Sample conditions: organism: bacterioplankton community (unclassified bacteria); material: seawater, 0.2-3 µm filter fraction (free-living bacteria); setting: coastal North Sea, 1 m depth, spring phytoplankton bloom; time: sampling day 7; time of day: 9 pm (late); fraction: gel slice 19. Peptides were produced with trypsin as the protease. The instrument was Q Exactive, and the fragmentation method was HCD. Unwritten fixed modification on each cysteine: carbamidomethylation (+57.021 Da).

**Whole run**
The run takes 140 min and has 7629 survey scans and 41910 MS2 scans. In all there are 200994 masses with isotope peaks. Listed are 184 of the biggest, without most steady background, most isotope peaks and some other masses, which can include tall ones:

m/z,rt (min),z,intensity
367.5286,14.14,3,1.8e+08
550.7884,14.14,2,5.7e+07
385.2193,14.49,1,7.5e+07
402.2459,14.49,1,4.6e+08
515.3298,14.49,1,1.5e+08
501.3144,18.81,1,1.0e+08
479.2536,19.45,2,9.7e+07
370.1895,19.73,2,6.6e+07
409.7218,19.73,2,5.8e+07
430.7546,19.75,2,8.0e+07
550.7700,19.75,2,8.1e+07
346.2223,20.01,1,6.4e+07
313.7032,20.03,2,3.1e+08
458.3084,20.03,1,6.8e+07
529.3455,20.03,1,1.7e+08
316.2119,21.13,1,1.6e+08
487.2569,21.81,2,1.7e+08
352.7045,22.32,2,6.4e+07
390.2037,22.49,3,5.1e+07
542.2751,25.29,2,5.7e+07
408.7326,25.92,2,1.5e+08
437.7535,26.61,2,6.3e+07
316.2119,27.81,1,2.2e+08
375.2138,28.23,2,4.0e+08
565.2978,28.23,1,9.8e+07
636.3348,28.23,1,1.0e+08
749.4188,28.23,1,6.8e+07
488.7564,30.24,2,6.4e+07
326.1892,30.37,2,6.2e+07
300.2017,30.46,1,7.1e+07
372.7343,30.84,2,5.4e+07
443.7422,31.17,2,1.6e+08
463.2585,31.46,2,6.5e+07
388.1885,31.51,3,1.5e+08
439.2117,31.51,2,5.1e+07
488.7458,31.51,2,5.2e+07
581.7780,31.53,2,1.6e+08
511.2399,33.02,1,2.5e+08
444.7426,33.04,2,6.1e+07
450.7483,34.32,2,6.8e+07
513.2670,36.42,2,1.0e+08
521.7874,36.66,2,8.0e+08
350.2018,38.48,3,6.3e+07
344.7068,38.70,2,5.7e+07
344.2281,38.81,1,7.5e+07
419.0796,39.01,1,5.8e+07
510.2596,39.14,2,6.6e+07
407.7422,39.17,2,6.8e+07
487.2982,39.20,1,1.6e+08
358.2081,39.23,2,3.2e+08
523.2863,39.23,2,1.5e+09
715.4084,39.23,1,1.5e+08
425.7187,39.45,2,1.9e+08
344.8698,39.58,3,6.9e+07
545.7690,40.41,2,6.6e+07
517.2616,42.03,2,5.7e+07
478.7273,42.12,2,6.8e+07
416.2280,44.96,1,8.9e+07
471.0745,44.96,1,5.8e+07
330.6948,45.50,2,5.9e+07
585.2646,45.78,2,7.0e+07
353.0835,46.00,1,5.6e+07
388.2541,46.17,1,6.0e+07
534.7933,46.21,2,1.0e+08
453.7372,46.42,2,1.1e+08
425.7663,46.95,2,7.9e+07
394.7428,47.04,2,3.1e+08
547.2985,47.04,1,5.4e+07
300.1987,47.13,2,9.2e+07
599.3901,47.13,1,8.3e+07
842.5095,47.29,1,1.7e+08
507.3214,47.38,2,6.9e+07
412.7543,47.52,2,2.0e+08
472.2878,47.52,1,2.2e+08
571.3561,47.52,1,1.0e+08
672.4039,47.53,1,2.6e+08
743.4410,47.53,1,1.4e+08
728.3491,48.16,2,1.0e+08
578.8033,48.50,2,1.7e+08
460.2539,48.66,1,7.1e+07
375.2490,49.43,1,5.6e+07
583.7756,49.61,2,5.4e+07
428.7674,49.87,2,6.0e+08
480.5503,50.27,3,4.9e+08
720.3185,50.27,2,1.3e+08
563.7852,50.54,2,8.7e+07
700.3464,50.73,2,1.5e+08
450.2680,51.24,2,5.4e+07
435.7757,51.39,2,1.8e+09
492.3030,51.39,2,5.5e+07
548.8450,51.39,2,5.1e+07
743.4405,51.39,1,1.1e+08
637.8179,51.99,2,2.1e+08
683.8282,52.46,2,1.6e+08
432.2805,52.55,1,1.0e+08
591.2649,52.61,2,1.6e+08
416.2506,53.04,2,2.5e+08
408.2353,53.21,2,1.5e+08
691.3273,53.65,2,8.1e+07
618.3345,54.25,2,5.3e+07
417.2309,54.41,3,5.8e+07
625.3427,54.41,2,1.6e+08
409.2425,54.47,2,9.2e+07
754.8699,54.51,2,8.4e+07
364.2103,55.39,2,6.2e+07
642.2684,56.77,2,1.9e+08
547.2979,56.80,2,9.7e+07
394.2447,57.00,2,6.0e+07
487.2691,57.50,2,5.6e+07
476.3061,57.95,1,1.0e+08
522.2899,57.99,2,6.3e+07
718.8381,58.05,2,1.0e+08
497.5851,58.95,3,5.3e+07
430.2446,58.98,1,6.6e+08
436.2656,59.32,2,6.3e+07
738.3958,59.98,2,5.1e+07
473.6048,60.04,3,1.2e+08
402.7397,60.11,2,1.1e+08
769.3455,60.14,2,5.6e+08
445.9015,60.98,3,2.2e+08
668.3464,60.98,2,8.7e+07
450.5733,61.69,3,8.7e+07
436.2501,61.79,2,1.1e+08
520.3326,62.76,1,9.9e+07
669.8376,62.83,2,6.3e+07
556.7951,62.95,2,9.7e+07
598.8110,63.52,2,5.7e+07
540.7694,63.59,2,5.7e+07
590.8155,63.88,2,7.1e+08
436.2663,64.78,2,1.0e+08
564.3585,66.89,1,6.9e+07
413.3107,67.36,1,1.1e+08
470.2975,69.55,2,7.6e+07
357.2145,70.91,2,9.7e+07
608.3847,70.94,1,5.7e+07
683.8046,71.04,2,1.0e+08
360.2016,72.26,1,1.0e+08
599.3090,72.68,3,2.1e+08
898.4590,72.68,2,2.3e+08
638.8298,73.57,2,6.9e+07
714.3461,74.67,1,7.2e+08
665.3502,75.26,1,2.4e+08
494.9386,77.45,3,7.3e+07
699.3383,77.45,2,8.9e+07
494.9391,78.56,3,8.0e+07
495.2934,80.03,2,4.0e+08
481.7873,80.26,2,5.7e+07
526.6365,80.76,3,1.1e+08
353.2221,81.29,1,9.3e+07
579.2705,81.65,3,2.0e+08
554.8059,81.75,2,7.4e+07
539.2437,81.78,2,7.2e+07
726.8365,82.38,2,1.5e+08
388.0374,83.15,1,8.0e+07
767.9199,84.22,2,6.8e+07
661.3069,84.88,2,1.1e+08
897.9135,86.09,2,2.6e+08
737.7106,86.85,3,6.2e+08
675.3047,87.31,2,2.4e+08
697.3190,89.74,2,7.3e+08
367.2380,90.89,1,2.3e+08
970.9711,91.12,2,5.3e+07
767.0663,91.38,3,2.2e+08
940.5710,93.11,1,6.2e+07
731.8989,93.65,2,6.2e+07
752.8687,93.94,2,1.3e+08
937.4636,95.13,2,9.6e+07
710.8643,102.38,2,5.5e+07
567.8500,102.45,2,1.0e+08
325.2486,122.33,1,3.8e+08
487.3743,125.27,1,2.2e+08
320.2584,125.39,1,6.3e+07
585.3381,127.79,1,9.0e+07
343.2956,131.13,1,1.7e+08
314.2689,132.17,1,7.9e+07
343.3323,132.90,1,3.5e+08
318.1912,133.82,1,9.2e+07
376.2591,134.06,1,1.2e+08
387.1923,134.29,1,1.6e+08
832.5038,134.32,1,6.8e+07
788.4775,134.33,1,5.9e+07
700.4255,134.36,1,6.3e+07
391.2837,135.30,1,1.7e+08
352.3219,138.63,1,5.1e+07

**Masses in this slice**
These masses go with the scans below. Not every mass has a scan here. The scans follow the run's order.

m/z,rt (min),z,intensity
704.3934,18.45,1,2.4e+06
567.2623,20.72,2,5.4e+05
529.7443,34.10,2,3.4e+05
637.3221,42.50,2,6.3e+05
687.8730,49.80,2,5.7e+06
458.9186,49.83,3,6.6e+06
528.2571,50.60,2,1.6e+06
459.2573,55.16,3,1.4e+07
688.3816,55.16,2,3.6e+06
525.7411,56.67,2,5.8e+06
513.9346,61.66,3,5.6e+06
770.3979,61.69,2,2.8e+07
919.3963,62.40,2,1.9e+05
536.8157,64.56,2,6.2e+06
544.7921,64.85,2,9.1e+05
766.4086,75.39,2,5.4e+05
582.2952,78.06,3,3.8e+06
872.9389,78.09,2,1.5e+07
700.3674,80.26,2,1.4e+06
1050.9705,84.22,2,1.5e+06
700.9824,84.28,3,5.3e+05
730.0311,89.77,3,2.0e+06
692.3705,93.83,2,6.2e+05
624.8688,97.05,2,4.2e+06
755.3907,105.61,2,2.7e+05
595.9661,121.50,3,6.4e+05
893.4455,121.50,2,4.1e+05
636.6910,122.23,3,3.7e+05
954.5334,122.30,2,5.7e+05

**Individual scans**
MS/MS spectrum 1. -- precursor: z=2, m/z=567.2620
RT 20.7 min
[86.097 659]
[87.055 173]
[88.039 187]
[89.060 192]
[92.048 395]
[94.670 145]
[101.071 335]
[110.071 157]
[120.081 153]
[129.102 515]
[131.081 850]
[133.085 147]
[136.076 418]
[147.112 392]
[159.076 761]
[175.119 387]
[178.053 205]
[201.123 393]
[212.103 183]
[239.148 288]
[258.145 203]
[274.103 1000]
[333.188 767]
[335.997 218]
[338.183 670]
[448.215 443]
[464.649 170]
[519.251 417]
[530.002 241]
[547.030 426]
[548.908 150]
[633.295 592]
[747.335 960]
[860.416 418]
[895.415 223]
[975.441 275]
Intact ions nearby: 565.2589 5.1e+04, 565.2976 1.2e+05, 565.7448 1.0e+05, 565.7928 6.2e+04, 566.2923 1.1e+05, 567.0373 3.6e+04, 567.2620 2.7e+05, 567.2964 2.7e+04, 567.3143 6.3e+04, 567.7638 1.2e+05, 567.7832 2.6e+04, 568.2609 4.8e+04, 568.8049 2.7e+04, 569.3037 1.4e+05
Peak annotations: 86.097 (immonium L/I); 87.055 (immonium N); 88.039 (immonium D); 131.081 (a2); 159.076 (b2); 175.119 (y1); 274.103 (b3); 333.188 (y3); 448.215 (y4); 519.251 (y5); 633.295 (y6); 747.335 (y7); 860.416 (y8); 975.441 (y9)
Match: SADLNNADGTR
Confidence: almost certain, 99%

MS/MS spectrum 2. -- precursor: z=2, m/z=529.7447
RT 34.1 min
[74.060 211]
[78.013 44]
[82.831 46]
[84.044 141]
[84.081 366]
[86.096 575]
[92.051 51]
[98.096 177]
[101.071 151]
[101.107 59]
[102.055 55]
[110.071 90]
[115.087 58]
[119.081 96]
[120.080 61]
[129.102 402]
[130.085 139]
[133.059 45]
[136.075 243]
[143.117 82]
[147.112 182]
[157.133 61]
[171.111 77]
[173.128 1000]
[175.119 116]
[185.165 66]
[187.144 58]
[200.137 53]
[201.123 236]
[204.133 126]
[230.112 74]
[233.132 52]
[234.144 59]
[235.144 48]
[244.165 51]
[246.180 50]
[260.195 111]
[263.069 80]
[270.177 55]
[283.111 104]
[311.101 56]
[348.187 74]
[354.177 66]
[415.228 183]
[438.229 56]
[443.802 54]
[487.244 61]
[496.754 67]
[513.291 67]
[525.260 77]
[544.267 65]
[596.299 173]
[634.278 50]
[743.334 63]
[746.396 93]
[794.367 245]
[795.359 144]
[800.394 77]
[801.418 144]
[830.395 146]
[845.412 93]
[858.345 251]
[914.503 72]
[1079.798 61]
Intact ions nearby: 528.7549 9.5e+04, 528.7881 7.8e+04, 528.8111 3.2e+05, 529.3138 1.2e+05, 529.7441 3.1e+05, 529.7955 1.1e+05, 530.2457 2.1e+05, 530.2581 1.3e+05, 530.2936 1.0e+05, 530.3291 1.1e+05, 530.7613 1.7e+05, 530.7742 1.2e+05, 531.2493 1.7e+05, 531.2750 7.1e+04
Peak annotations: 74.060 (a1); 84.081 (immonium K-NH3); 101.107 (immonium K); 120.080 (immonium F); 129.102 (y1-H2O); 130.085 (y1-NH3); 147.112 (y1); 173.128 (a2); 201.123 (b2); 204.133 (y2); 438.229 (y4); 525.260 (y5); 596.299 (y6); 743.334 (y7); 794.367 (y8-CH4SO)
Match: TVDM(ox)ASSFGK
Confidence: almost certain, 99%

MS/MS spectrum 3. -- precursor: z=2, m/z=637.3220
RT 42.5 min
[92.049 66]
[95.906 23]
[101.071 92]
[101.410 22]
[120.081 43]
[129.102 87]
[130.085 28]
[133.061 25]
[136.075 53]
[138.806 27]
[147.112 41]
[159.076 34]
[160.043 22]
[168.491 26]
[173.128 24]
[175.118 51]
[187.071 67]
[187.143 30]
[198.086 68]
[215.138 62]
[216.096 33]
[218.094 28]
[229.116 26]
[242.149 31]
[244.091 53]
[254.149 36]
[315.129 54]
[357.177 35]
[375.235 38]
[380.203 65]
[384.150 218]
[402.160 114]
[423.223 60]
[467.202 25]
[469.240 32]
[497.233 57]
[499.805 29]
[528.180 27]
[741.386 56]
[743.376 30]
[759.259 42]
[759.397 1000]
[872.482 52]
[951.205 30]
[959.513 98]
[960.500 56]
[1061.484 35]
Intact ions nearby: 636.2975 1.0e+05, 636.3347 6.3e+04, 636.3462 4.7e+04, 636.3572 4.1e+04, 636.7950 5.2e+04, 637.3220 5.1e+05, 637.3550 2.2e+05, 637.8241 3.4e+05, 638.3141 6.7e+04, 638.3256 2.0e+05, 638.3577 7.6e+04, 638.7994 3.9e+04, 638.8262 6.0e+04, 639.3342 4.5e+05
Peak annotations: 101.071 (immonium Q); 159.076 (a2); 175.118 (y1); 187.071 (b2); 198.086 (internal QS-H2O); 216.096 (internal QS); 244.091 (internal EN); 315.129 (b3); 357.177 (internal LEN); 380.203 (y6++); 384.150 (b4-H2O); 402.160 (b4); 497.233 (b5-H2O); 741.386 (y6-H2O); 759.397 (y6); 872.482 (y7); 959.513 (y8)
Match: DAQSLENELVR
Confidence: highly likely, 85%
Also possible: another sequence or form - less likely, 15%

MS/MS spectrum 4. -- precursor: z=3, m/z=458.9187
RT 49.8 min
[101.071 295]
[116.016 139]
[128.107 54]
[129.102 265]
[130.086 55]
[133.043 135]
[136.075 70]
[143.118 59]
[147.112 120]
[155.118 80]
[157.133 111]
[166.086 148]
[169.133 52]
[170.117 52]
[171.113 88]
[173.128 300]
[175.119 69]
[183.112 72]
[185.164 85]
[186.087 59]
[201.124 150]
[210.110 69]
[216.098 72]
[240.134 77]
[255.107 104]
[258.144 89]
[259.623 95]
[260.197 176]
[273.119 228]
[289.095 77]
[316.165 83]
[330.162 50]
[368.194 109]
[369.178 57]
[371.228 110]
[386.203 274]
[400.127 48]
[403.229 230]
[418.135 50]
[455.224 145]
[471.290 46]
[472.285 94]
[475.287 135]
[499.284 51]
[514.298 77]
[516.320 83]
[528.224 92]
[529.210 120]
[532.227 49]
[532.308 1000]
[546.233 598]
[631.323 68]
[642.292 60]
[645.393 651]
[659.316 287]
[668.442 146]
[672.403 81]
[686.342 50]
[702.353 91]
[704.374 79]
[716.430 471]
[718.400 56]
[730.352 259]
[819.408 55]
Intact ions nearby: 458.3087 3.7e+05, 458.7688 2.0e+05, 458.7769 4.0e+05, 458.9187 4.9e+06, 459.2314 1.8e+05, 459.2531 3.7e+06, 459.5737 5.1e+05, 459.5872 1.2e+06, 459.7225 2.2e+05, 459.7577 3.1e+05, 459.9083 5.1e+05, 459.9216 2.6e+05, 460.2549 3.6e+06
Peak annotations: 101.071 (immonium Q); 129.102 (y1-H2O); 130.086 (y1-NH3); 133.043 (immonium C(cam)); 143.118 (internal LG-CO); 147.112 (y1); 171.113 (internal LG); 240.134 (b2-H2O); 258.144 (b2); 289.095 (internal QC); 330.162 (b5++); 368.194 (b3-H2O); 369.178 (b3-NH3); 386.203 (b3); 400.127 (internal EQC-H2O); 418.135 (internal EQC); 475.287 (y4); 514.298 (y5-H2O); 528.224 (b4-H2O); 529.210 (b4-NH3); 532.308 (y5); 546.233 (b4); 631.323 (a5); 642.292 (b5-NH3); 645.393 (y6); 659.316 (b5); 716.430 (y7); 730.352 (b6)
Match: KEQCLALGTQVK
Confidence: almost certain, 99%

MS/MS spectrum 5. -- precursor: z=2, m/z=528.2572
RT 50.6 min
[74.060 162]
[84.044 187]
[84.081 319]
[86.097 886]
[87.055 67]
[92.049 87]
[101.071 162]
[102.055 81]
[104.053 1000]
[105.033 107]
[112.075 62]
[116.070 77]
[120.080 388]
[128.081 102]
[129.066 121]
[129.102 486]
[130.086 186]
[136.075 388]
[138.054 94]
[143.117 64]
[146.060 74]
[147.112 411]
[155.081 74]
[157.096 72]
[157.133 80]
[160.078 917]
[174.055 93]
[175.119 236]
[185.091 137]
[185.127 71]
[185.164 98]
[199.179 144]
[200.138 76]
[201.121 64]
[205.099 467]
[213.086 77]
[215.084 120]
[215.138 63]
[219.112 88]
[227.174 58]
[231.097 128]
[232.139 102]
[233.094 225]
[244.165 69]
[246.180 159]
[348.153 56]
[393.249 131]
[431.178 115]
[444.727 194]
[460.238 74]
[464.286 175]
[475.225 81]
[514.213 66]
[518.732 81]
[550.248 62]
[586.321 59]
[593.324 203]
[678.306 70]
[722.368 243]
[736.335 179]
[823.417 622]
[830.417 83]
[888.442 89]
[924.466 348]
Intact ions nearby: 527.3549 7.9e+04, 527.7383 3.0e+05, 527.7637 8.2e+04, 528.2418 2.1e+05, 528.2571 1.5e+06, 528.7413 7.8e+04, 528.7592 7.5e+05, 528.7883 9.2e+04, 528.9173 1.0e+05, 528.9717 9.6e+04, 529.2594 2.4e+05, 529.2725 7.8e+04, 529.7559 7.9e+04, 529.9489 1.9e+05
Peak annotations: 74.060 (immonium T); 84.044 (immonium E-H2O); 84.081 (immonium K-NH3); 102.055 (immonium E); 104.053 (immonium M); 120.080 (immonium F); 129.102 (y1-H2O); 130.086 (y1-NH3); 147.112 (y1); 205.099 (a2); 215.084 (b2-H2O); 233.094 (b2); 246.180 (y2); 348.153 (internal EAF); 393.249 (y3); 431.178 (internal TEEA); 464.286 (y4); 593.324 (y5); 722.368 (y6); 823.417 (y7); 924.466 (y8)
Match: MTTEEAFVK
Confidence: almost certain, 99%

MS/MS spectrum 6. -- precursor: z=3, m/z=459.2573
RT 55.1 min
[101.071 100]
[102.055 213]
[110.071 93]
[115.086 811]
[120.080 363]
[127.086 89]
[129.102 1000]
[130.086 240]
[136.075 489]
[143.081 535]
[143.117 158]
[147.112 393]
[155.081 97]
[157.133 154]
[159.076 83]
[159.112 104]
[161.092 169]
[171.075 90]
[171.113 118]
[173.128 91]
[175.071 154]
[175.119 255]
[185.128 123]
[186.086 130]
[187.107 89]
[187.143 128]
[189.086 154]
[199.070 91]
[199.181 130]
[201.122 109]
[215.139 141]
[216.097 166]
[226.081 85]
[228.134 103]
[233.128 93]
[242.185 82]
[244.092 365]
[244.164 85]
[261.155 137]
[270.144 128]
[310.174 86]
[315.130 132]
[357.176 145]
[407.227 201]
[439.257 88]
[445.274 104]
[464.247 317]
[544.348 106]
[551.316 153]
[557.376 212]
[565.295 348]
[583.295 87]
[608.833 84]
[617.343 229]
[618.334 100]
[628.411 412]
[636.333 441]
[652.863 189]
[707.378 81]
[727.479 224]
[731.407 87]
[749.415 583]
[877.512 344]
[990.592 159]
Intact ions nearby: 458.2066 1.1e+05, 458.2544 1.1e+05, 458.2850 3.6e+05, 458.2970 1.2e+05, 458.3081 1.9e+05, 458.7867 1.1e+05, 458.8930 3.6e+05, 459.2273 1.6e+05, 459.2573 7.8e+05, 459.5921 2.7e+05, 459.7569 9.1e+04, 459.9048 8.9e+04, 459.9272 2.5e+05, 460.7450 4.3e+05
Peak annotations: 102.055 (immonium E); 115.086 (a2); 127.086 (internal GP-CO); 129.102 (y1-H2O); 130.086 (y1-NH3); 136.075 (immonium Y); 143.081 (b2); 147.112 (y1); 155.081 (internal GP); 157.133 (internal LA-CO); 159.076 (internal TG); 185.128 (internal LA); 186.086 (internal AN); 216.097 (internal NE-CO); 226.081 (internal NE-H2O); 242.185 (internal LK); 244.092 (internal NE); 310.174 (y2); 315.130 (internal ANE); 357.176 (internal NEL); 407.227 (y3); 439.257 (y8++); 464.247 (y4); 551.316 (y10-H2O++); 565.295 (y5); 608.833 (y11-NH3++); 617.343 (y11++); 636.333 (y6); 652.863 (y12++); 731.407 (y7-H2O); 749.415 (y7); 877.512 (y8); 990.592 (y9)
Match: AANELKLATGPYK
Confidence: almost certain, 99%

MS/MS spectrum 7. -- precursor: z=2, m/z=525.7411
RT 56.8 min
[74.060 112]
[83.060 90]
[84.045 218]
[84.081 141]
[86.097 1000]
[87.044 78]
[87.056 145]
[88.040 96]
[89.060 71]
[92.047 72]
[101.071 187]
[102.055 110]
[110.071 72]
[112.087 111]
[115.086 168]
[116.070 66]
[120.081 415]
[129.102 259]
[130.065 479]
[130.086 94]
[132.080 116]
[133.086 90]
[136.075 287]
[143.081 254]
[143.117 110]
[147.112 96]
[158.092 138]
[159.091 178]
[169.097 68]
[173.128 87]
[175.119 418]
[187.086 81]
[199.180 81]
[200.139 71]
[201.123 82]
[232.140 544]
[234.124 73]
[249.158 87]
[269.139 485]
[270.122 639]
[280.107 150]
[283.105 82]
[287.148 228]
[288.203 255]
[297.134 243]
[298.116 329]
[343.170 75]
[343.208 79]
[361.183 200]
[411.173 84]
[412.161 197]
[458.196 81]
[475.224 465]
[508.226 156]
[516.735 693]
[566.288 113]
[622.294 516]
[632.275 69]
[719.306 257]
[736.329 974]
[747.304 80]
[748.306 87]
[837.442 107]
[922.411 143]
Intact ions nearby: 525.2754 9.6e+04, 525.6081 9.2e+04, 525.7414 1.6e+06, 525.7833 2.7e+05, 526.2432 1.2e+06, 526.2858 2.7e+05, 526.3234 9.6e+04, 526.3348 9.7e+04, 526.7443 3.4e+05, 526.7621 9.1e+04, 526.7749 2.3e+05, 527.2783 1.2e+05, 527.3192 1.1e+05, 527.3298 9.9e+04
Peak annotations: 84.045 (immonium E-H2O); 87.056 (immonium N); 101.071 (a1); 102.055 (immonium E); 112.087 (immonium R-NH3); 120.081 (immonium F); 158.092 (y1-NH3); 159.091 (immonium W); 175.119 (y1); 232.140 (y2); 287.148 (a2); 297.134 (b2-H2O); 298.116 (b2-NH3); 343.170 (y3-H2O); 361.183 (y3); 411.173 (b3-H2O); 412.161 (b3-NH3); 458.196 (y4-NH3); 475.224 (y4); 516.735 (p-H2O++); 622.294 (y5); 719.306 (y6-NH3); 736.329 (y6); 922.411 (y7)
Match: QWNFNEGR
Confidence: almost certain, 99%

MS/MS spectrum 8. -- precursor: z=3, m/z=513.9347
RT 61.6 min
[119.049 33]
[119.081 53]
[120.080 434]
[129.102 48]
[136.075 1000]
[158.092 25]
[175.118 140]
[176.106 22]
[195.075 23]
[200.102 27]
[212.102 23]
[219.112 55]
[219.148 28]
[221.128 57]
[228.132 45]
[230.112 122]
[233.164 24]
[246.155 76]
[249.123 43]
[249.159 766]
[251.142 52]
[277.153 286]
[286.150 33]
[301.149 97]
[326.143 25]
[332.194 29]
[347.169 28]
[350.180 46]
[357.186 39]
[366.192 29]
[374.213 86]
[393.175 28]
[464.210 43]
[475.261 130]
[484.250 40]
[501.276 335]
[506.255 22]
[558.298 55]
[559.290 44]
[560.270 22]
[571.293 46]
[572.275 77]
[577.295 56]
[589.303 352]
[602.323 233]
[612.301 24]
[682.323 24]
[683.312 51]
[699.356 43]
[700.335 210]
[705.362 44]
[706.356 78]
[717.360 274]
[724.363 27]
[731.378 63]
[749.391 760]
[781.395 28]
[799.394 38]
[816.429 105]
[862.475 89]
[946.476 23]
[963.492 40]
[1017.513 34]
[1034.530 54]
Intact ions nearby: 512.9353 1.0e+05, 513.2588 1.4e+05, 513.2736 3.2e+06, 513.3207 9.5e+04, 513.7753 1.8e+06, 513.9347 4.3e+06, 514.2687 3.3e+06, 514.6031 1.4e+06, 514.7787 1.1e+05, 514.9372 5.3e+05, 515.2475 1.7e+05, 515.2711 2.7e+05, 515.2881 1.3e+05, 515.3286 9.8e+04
Peak annotations: 120.080 (immonium F); 136.075 (immonium Y); 158.092 (y1-NH3); 175.118 (y1); 200.102 (internal QA); 212.102 (internal TQ-H2O); 219.112 (internal AF); 228.132 (internal VQ); 230.112 (internal TQ); 246.155 (y2); 249.159 (a2); 277.153 (b2); 286.150 (y5-H2O++); 301.149 (internal TQA); 347.169 (internal QAF); 350.180 (y6-H2O++); 357.186 (y3-NH3); 374.213 (y3); 393.175 (internal YTQ); 464.210 (internal YTQA); 475.261 (y4); 506.255 (b4); 559.290 (b5-H2O); 560.270 (b5-NH3); 571.293 (y5-H2O); 572.275 (y5-NH3); 577.295 (b5); 589.303 (y5); 699.356 (y6-H2O); 700.335 (y6-NH3); 706.356 (b6-H2O); 717.360 (y6); 724.363 (b6); 799.394 (y7-NH3); 816.429 (y7); 946.476 (y8-NH3); 963.492 (y8); 1017.513 (y9-NH3); 1034.530 (y9)
Match: LYTQAFVQNTQAR
Confidence: almost certain, 99%

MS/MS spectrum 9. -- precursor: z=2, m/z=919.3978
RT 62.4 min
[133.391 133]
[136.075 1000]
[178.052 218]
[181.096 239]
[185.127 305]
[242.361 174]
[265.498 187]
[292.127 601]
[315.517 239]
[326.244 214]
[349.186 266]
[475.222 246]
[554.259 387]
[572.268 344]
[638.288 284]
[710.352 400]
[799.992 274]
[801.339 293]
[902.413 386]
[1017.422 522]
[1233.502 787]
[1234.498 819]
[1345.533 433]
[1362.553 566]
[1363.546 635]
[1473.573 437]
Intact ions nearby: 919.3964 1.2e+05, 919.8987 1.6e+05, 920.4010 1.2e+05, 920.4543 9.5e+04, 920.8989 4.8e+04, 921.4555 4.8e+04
Peak annotations: 136.075 (immonium Y); 185.127 (b2); 292.127 (internal YQ); 475.222 (y4); 638.288 (y5); 801.339 (y6); 902.413 (y7); 1017.422 (y8); 1233.502 (y10); 1234.498 (y10 iso1); 1345.533 (b11-H2O); 1362.553 (y11); 1363.546 (b11); 1473.573 (y12-NH3)
Match: ALYQESEDTYYRAND
Confidence: almost certain, 99%

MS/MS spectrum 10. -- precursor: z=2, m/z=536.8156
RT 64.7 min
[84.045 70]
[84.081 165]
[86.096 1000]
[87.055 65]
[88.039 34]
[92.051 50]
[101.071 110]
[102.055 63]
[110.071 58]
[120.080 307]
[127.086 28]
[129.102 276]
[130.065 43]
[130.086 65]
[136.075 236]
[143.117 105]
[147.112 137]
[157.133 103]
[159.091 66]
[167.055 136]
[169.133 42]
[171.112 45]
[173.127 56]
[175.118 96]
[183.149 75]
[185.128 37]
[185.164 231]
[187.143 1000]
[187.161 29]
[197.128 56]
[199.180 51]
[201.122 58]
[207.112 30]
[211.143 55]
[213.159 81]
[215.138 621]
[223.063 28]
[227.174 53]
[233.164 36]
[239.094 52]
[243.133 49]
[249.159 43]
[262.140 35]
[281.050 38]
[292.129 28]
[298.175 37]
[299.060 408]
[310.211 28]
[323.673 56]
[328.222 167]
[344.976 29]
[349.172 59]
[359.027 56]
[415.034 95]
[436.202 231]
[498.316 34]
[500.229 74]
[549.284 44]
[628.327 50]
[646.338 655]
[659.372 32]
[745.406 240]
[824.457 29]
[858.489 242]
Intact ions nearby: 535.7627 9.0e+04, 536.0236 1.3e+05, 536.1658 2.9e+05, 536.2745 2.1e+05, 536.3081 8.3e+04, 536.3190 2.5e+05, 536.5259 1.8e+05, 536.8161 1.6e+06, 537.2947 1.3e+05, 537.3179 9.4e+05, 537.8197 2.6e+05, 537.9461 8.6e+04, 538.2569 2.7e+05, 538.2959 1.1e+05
Peak annotations: 84.081 (immonium K-NH3); 86.096 (immonium L/I); 88.039 (immonium D); 129.102 (y1-H2O); 130.086 (y1-NH3); 147.112 (y1); 173.127 (internal IS-CO); 183.149 (internal PI-CO); 185.164 (internal LV-CO); 187.143 (a2); 197.128 (b2-H2O); 199.180 (internal LL-CO); 201.122 (internal IS); 211.143 (internal PI); 213.159 (internal LV); 215.138 (b2); 227.174 (internal LL); 262.140 (y2); 298.175 (internal PIS); 310.211 (b3-H2O); 323.673 (y6++); 328.222 (b3); 349.172 (y3); 436.202 (y4); 549.284 (y5); 628.327 (y6-H2O); 646.338 (y6); 745.406 (y7); 858.489 (y8)
Match: TLLVPISSDK
Confidence: almost certain, 99%

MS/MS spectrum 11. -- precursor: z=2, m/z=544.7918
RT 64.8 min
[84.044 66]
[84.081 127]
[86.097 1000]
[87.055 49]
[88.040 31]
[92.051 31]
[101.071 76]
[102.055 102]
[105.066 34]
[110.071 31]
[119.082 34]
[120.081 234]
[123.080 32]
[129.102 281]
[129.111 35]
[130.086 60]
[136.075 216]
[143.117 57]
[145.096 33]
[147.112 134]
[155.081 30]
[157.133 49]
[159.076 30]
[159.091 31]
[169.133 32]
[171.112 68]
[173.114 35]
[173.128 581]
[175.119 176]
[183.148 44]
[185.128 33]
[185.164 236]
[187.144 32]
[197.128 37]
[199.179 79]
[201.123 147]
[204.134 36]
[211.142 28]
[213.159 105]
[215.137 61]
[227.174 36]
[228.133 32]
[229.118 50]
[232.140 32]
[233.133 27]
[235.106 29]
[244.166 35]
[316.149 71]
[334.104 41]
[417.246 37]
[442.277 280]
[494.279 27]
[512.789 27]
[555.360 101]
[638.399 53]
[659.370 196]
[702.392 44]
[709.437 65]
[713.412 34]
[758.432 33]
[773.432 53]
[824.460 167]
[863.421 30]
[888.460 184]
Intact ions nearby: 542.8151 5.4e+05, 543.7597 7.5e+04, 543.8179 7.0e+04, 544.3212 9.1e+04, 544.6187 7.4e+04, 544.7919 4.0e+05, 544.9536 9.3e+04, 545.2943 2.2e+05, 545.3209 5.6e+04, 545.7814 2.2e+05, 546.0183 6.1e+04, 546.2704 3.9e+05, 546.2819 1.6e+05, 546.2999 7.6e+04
Peak annotations: 86.097 (immonium L/I); 88.040 (immonium D); 143.117 (internal IG-CO); 171.112 (internal IG); 173.128 (a2); 175.119 (y1); 183.148 (internal IP-CO); 201.123 (b2); 211.142 (internal IP); 229.118 (internal ID); 232.140 (y2); 316.149 (b3); 334.104 (internal DAM(ox)); 442.277 (y4); 512.789 (p-CH4SO++); 555.360 (y5); 638.399 (y6-CH4SO); 702.392 (y6); 709.437 (y7-CH4SO); 773.432 (y7); 824.460 (y8-CH4SO); 888.460 (y8)
Match: SIDAM(ox)IPIGR
Confidence: almost certain, 99%

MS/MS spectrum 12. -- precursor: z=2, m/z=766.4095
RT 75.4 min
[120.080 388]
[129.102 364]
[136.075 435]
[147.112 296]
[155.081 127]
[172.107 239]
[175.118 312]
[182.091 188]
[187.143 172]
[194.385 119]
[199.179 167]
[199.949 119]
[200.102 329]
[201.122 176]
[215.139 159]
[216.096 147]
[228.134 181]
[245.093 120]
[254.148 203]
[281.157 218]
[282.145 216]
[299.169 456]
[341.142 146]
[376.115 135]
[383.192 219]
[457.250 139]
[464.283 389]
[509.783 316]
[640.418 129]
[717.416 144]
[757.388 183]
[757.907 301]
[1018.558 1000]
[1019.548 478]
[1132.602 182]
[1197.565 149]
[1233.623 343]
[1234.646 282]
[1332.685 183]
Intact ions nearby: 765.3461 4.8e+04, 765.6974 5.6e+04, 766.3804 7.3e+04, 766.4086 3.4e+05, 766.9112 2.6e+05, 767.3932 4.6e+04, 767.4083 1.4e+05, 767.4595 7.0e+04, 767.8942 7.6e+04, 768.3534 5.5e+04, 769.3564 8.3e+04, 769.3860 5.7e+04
Peak annotations: 120.080 (immonium F); 129.102 (y1-H2O); 147.112 (y1); 172.107 (a2); 182.091 (b2-H2O); 187.143 (internal TI-CO); 200.102 (b2); 201.122 (internal VT); 215.139 (internal TI); 216.096 (internal TN); 281.157 (b3-H2O); 282.145 (b3-NH3); 299.169 (b3); 341.142 (internal NPE); 383.192 (b4-NH3); 464.283 (y4); 509.783 (y9++); 757.388 (p-H2O++); 757.907 (p-NH3++); 1018.558 (y9); 1132.602 (y10); 1197.565 (b11-H2O); 1233.623 (y11); 1332.685 (y12)
Match: QAVTNPENTIFAVK
Confidence: highly likely, 90%

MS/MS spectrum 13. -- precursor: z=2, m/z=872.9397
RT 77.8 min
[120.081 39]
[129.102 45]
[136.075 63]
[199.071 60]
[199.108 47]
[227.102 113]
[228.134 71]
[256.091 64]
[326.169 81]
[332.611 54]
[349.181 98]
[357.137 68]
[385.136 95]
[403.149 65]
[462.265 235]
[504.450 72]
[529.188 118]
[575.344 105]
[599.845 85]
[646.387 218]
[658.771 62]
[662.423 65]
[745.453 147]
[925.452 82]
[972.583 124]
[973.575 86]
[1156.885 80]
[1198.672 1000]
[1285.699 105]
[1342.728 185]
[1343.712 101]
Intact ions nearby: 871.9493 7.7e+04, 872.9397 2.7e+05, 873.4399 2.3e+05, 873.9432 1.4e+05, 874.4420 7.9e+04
Peak annotations: 199.108 (internal PE-CO); 227.102 (internal PE); 228.134 (internal VQ); 326.169 (internal PEV); 349.181 (y3); 385.136 (b4-H2O); 403.149 (b4); 462.265 (y4); 529.188 (b6-H2O); 575.344 (y5); 599.845 (y11++); 646.387 (y6); 745.453 (y7); 972.583 (y9); 1198.672 (y11); 1285.699 (y12); 1342.728 (y13)
Match: EGDTGSPEVQVAILSSR
Confidence: almost certain, 99%

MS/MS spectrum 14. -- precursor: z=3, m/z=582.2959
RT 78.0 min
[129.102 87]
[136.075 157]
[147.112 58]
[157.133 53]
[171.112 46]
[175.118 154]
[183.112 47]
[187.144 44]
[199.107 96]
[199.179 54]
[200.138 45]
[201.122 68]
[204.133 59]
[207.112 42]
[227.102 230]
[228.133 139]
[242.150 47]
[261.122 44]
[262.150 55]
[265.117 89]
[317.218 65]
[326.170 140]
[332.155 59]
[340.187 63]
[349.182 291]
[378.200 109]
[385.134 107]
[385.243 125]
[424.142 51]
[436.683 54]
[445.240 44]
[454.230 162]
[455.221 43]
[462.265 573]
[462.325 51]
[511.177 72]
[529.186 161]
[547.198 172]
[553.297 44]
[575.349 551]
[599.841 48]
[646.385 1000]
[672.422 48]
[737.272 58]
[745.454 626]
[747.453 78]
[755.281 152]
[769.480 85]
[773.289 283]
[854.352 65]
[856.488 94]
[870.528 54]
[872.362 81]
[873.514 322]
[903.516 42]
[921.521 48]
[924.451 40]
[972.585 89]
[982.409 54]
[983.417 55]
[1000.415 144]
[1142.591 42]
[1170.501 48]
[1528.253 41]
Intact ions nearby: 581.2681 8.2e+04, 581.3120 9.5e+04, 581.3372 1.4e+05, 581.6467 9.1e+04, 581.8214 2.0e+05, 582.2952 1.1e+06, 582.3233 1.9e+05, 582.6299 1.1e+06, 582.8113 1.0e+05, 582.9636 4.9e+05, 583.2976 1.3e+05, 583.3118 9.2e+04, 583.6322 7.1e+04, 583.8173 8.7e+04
Same neutral mass as scan 13, at another charge and at about the same time. Recurring here: that scan's y3, y4, y5, y6, y7, y9 and y11++.
Peak annotations: 171.112 (internal VA); 175.118 (y1); 183.112 (internal LS-H2O); 199.107 (internal PE-CO); 200.138 (internal VQ-CO); 201.122 (internal LS); 227.102 (internal PE); 228.133 (internal VQ); 262.150 (y2); 326.170 (internal PEV); 332.155 (y3-NH3); 349.182 (y3); 385.134 (b4-H2O); 385.243 (internal AILS); 445.240 (y4-NH3); 454.230 (internal PEVQ); 462.265 (y4); 529.186 (b6-H2O); 547.198 (b6); 553.297 (internal PEVQV); 575.349 (y5); 599.841 (y11++); 646.385 (y6); 745.454 (y7); 755.281 (b8-H2O); 773.289 (b8); 854.352 (b9-H2O); 856.488 (y8-NH3); 872.362 (b9); 873.514 (y8); 972.585 (y9); 982.409 (b10-H2O); 983.417 (b10-H2O iso1); 1000.415 (b10)
Match: EGDTGSPEVQVAILSSR
Confidence: almost certain, 99%

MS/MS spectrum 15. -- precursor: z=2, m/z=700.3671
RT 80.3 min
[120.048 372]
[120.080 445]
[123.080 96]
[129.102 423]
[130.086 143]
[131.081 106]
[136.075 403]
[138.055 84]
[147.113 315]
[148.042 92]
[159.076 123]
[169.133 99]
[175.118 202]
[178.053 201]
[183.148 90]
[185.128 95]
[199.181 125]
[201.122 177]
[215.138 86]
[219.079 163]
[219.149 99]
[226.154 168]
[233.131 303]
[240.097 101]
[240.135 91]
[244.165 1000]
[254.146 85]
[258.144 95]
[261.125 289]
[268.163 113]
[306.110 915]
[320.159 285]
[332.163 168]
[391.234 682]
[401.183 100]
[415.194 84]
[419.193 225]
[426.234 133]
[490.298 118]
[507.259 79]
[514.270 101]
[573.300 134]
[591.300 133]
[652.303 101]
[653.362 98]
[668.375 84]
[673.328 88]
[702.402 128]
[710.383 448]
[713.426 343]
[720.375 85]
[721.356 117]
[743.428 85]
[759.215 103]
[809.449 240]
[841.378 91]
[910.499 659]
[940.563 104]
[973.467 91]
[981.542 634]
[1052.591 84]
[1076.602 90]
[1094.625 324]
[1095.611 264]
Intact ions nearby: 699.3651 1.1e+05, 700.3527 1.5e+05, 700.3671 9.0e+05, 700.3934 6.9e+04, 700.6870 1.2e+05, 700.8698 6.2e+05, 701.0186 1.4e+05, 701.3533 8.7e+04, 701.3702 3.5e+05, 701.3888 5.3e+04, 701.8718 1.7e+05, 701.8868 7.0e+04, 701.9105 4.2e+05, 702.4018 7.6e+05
Peak annotations: 120.080 (immonium F); 129.102 (y1-H2O); 130.086 (y1-NH3); 131.081 (a2); 136.075 (immonium Y); 147.113 (y1); 159.076 (b2); 185.128 (internal LA); 201.122 (internal TV); 219.079 (internal AM(ox)); 226.154 (y2-H2O); 233.131 (internal M(ox)L-CO); 240.135 (internal TVG-H2O); 244.165 (y2); 258.144 (internal TVG); 261.125 (internal M(ox)L); 306.110 (b3); 320.159 (internal VGY); 332.163 (internal AM(ox)L); 391.234 (y3); 401.183 (b4-H2O); 419.193 (b4); 426.234 (b5-CH4SO); 490.298 (y4); 507.259 (internal YVFP); 653.362 (y5); 710.383 (y6); 809.449 (y7); 910.499 (y8); 981.542 (y9); 1076.602 (y10-H2O); 1094.625 (y10)
Match: SAM(ox)LATVGYVFPK
Confidence: almost certain, 99%

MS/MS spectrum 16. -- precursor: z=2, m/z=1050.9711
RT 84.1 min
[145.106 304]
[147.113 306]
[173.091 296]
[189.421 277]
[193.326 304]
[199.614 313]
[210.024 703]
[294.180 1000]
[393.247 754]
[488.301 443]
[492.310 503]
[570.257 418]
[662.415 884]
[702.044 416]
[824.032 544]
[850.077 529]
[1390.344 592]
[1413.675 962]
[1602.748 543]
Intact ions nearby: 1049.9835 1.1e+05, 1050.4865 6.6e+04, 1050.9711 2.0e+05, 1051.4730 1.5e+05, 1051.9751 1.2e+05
Peak annotations: 147.113 (y1); 173.091 (b2); 294.180 (y2); 393.247 (y3); 492.310 (y4); 662.415 (y6); 1413.675 (y12)
Match: ATANSNENDEDYDGLVVFK
Confidence: highly likely, 90%

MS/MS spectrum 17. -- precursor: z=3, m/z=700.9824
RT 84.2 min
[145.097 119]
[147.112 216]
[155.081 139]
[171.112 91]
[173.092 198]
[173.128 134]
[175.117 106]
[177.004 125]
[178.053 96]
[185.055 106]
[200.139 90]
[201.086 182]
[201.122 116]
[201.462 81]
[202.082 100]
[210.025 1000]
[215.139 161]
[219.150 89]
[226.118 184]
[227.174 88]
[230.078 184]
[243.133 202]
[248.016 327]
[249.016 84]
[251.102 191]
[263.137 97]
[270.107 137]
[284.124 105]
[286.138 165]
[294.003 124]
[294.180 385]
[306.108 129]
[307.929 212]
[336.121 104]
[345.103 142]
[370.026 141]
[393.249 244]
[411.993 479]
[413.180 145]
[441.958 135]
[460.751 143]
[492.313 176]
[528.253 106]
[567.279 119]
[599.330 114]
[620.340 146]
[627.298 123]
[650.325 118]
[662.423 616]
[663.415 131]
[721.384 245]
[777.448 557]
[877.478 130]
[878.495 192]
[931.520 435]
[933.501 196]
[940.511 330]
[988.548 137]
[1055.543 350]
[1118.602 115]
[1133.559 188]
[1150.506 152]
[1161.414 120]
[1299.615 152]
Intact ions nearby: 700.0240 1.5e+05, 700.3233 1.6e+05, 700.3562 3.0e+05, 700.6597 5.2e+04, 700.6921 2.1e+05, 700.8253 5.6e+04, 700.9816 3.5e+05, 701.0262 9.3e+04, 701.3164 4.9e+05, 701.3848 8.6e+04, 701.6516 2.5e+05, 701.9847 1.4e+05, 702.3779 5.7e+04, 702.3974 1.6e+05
Same neutral mass as scan 16, in a different charge state and at about the same time. Recurring here: scan 16's b2, y1, y2, y3, y4 and y6.
Peak annotations: 145.097 (a2); 147.112 (y1); 155.081 (b2-H2O); 173.092 (b2); 226.118 (b3-H2O); 286.138 (internal DGL); 294.180 (y2); 393.249 (y3); 492.313 (y4); 662.423 (y6); 777.448 (y7); 940.511 (y8); 1055.543 (y9); 1161.414 (b11); 1299.615 (y11)
Match: ATANSNENDEDYDGLVVFK
Confidence: almost certain, 99%

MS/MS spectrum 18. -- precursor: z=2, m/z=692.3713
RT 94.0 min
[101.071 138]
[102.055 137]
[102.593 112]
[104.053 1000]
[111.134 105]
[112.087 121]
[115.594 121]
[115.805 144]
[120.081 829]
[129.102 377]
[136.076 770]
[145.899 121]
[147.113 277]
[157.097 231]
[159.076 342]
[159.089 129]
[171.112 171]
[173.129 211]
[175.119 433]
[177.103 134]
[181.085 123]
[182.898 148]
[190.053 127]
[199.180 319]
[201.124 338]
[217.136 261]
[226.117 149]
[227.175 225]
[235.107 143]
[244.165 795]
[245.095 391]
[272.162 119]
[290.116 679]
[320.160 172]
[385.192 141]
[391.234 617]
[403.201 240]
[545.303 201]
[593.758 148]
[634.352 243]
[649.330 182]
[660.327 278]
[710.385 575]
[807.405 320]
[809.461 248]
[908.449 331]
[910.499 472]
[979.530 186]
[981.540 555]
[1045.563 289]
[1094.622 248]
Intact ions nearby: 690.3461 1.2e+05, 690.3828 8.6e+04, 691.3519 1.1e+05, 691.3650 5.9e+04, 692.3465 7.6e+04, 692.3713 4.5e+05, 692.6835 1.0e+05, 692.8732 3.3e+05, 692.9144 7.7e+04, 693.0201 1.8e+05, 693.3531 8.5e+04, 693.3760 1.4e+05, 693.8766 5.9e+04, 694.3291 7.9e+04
Compared with scan 15, the neutral mass is about 15.99 Da lighter. Shared peaks include that scan's y1, y2, y3, y6, y7, y8, y9 and y10. Moved by the same mass: scan 15's b3 to 290.116, b4 to 403.201.
Peak annotations: 104.053 (immonium M); 120.081 (immonium F); 129.102 (y1-H2O); 136.076 (immonium Y); 147.113 (y1); 157.097 (internal VG); 159.076 (b2); 173.129 (internal TV-CO); 201.124 (internal TV); 244.165 (y2); 272.162 (internal ATV); 290.116 (b3); 320.160 (internal VGY); 385.192 (b4-H2O); 391.234 (y3); 403.201 (b4); 710.385 (y6); 809.461 (y7); 910.499 (y8); 981.540 (y9); 1094.622 (y10)
Match: SAMLATVGYVFPK
Confidence: almost certain, 99%

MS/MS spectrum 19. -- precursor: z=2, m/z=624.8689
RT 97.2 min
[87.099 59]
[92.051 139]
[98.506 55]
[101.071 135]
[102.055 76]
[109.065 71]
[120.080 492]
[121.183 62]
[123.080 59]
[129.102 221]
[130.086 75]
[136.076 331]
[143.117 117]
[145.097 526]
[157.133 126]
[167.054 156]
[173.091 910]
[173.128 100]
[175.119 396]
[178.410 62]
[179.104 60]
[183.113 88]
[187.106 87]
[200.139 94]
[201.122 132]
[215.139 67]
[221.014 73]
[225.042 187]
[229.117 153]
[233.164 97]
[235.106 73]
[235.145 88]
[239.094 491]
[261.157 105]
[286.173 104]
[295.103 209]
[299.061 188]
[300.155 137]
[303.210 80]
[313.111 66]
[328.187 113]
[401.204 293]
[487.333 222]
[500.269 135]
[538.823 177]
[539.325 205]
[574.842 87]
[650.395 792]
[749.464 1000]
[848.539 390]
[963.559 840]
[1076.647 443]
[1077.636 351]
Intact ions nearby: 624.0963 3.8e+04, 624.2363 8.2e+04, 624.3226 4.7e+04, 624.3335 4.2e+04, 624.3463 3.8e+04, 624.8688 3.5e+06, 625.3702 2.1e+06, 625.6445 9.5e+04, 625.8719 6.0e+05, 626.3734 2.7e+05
Peak annotations: 136.076 (immonium Y); 145.097 (a2); 173.091 (b2); 175.119 (y1); 201.122 (internal LD-CO); 229.117 (internal LD); 235.106 (internal YA); 286.173 (b3); 300.155 (internal ALD); 303.210 (y2); 328.187 (internal LDV); 401.204 (b4); 487.333 (y4); 500.269 (b5); 538.823 (y9++); 539.325 (y9++ iso1); 650.395 (y5); 749.464 (y6); 848.539 (y7); 963.559 (y8); 1076.647 (y9)
Match: TALDVVYALKR
Confidence: almost certain, 99%

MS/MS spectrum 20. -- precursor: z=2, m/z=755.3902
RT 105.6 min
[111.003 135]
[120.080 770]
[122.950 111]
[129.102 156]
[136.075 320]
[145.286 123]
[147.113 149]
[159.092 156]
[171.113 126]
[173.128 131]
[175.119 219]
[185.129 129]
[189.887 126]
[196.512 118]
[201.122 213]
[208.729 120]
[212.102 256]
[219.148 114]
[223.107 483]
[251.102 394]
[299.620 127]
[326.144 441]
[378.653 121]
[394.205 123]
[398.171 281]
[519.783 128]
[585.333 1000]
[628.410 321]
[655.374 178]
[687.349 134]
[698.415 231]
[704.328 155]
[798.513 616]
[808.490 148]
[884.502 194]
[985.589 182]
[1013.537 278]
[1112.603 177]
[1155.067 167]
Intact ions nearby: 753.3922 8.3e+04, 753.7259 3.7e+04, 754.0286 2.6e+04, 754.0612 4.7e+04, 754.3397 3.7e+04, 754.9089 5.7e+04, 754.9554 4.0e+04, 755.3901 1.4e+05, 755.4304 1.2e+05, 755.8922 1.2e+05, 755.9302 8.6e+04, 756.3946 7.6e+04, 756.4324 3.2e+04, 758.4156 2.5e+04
Peak annotations: 120.080 (immonium F); 129.102 (y1-H2O); 136.075 (immonium Y); 147.113 (y1); 159.092 (immonium W); 212.102 (internal PN); 223.107 (a2); 251.102 (b2); 326.144 (internal PNN); 398.171 (b3); 585.333 (y5); 698.415 (y6); 884.502 (y7); 1013.537 (y8); 1112.603 (y9)
Match: SYFVEWIPNNIK
Confidence: more likely than not, 80%
Also possible: SYFVEWIPNNLK - less likely, 20%
Mass alone cannot separate the I and L versions.

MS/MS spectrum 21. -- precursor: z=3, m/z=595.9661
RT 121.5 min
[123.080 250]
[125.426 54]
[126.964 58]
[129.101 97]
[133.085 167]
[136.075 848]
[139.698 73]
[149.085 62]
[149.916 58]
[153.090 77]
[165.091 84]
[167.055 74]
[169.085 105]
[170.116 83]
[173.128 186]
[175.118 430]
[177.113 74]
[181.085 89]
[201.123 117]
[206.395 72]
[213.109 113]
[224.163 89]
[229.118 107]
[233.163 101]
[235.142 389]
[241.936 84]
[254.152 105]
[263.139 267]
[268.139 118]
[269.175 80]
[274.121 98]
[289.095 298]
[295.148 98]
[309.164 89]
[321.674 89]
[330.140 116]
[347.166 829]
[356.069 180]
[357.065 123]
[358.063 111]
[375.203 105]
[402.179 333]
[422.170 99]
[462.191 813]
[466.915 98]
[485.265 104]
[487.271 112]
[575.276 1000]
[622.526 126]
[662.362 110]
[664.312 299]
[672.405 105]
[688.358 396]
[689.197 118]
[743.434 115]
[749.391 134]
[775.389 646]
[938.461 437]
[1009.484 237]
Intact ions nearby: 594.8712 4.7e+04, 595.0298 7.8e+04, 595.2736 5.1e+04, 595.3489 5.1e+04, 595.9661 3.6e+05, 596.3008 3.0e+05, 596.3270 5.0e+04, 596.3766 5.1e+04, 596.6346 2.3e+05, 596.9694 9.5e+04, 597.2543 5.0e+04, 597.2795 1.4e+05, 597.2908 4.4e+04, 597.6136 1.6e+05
Peak annotations: 136.075 (immonium Y); 173.128 (internal SL-CO); 175.118 (y1); 201.123 (internal SL); 229.118 (internal ID); 235.142 (a2); 263.139 (b2); 274.121 (internal IC); 289.095 (internal CQ); 330.140 (y3-NH3); 347.166 (y3); 402.179 (internal ICQ); 462.191 (y4); 575.276 (y5); 664.312 (b5); 688.358 (y6); 775.389 (y7); 938.461 (y8); 1009.484 (y9)
Match: YVICQIAYSLIDGDR
Confidence: almost certain, 99%

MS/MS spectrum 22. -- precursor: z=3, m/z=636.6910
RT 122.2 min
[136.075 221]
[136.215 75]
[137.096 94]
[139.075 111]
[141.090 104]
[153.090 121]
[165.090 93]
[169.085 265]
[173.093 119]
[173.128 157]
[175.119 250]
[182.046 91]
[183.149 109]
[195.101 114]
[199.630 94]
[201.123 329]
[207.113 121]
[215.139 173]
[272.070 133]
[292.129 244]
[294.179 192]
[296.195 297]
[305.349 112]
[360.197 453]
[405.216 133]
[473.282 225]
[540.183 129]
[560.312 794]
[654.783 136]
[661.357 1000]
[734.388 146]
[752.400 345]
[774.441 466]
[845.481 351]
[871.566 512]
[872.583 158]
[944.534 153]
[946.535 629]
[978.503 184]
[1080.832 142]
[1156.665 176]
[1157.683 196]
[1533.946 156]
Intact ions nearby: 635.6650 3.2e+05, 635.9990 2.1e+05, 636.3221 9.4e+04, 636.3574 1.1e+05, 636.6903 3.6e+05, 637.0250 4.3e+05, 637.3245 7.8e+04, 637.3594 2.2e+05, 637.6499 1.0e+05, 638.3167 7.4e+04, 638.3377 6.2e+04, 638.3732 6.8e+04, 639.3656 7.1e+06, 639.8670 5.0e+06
Peak annotations: 136.075 (immonium Y); 173.093 (internal TA); 173.128 (a2); 175.119 (y1); 201.123 (b2); 215.139 (internal TI); 292.129 (internal YQ); 296.195 (b3-H2O); 360.197 (y3); 473.282 (y4); 560.312 (y5); 661.357 (y6); 734.388 (b6-H2O); 752.400 (b6); 774.441 (y7); 845.481 (y8); 946.535 (y9); 1156.665 (y11)
Match: VTIYQFPITALTSIANR
Confidence: almost certain, 99%

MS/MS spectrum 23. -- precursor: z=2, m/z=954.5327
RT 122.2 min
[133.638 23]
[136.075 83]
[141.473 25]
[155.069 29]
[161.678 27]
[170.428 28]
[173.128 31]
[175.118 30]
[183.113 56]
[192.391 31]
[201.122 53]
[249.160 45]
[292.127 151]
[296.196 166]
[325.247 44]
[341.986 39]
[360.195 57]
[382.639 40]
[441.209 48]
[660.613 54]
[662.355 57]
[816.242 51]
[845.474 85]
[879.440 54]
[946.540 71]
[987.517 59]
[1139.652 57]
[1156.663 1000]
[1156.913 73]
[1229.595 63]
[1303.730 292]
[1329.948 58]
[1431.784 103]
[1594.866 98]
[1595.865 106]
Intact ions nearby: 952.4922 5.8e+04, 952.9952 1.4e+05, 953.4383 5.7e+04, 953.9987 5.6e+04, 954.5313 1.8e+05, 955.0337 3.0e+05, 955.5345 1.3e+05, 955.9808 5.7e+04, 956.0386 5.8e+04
Same neutral mass as scan 22, in a different charge state and at about the same time. Shared peaks include scan 22's b2, y1, y3, y8, y9 and y11.
Peak annotations: 136.075 (immonium Y); 173.128 (a2); 175.118 (y1); 183.113 (b2-H2O); 201.122 (b2); 292.127 (internal YQ); 296.196 (b3-H2O); 360.195 (y3); 845.474 (y8); 946.540 (y9); 1139.652 (y11-NH3); 1156.663 (y11); 1303.730 (y12); 1431.784 (y13); 1594.866 (y14); 1595.865 (y14 iso1)
Match: VTIYQFPITALTSIANR
Confidence: almost certain, 99%

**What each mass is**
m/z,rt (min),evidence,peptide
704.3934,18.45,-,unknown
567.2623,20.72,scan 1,SADLNNADGTR
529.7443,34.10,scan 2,TVDM(ox)ASSFGK
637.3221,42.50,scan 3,DAQSLENELVR
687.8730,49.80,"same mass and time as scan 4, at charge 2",KEQCLALGTQVK
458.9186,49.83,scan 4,KEQCLALGTQVK
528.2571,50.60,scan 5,MTTEEAFVK
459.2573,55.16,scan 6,AANELKLATGPYK
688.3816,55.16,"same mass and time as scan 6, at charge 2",AANELKLATGPYK
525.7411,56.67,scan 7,QWNFNEGR
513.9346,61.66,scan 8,LYTQAFVQNTQAR
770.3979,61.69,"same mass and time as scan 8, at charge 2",LYTQAFVQNTQAR
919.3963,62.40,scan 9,ALYQESEDTYYRAND
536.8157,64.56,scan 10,TLLVPISSDK
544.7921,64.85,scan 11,SIDAM(ox)IPIGR
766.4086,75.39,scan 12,QAVTNPENTIFAVK
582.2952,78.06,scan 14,EGDTGSPEVQVAILSSR
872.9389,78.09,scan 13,EGDTGSPEVQVAILSSR
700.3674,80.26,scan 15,SAM(ox)LATVGYVFPK
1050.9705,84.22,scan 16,ATANSNENDEDYDGLVVFK
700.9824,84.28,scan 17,ATANSNENDEDYDGLVVFK
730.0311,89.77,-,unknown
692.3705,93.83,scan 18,SAMLATVGYVFPK
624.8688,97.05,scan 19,TALDVVYALKR
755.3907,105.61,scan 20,SYFVEWIPNNIK (I or L uncertain)
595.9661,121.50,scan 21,YVICQIAYSLIDGDR
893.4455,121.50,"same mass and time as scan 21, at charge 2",YVICQIAYSLIDGDR
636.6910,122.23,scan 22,VTIYQFPITALTSIANR
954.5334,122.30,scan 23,VTIYQFPITALTSIANR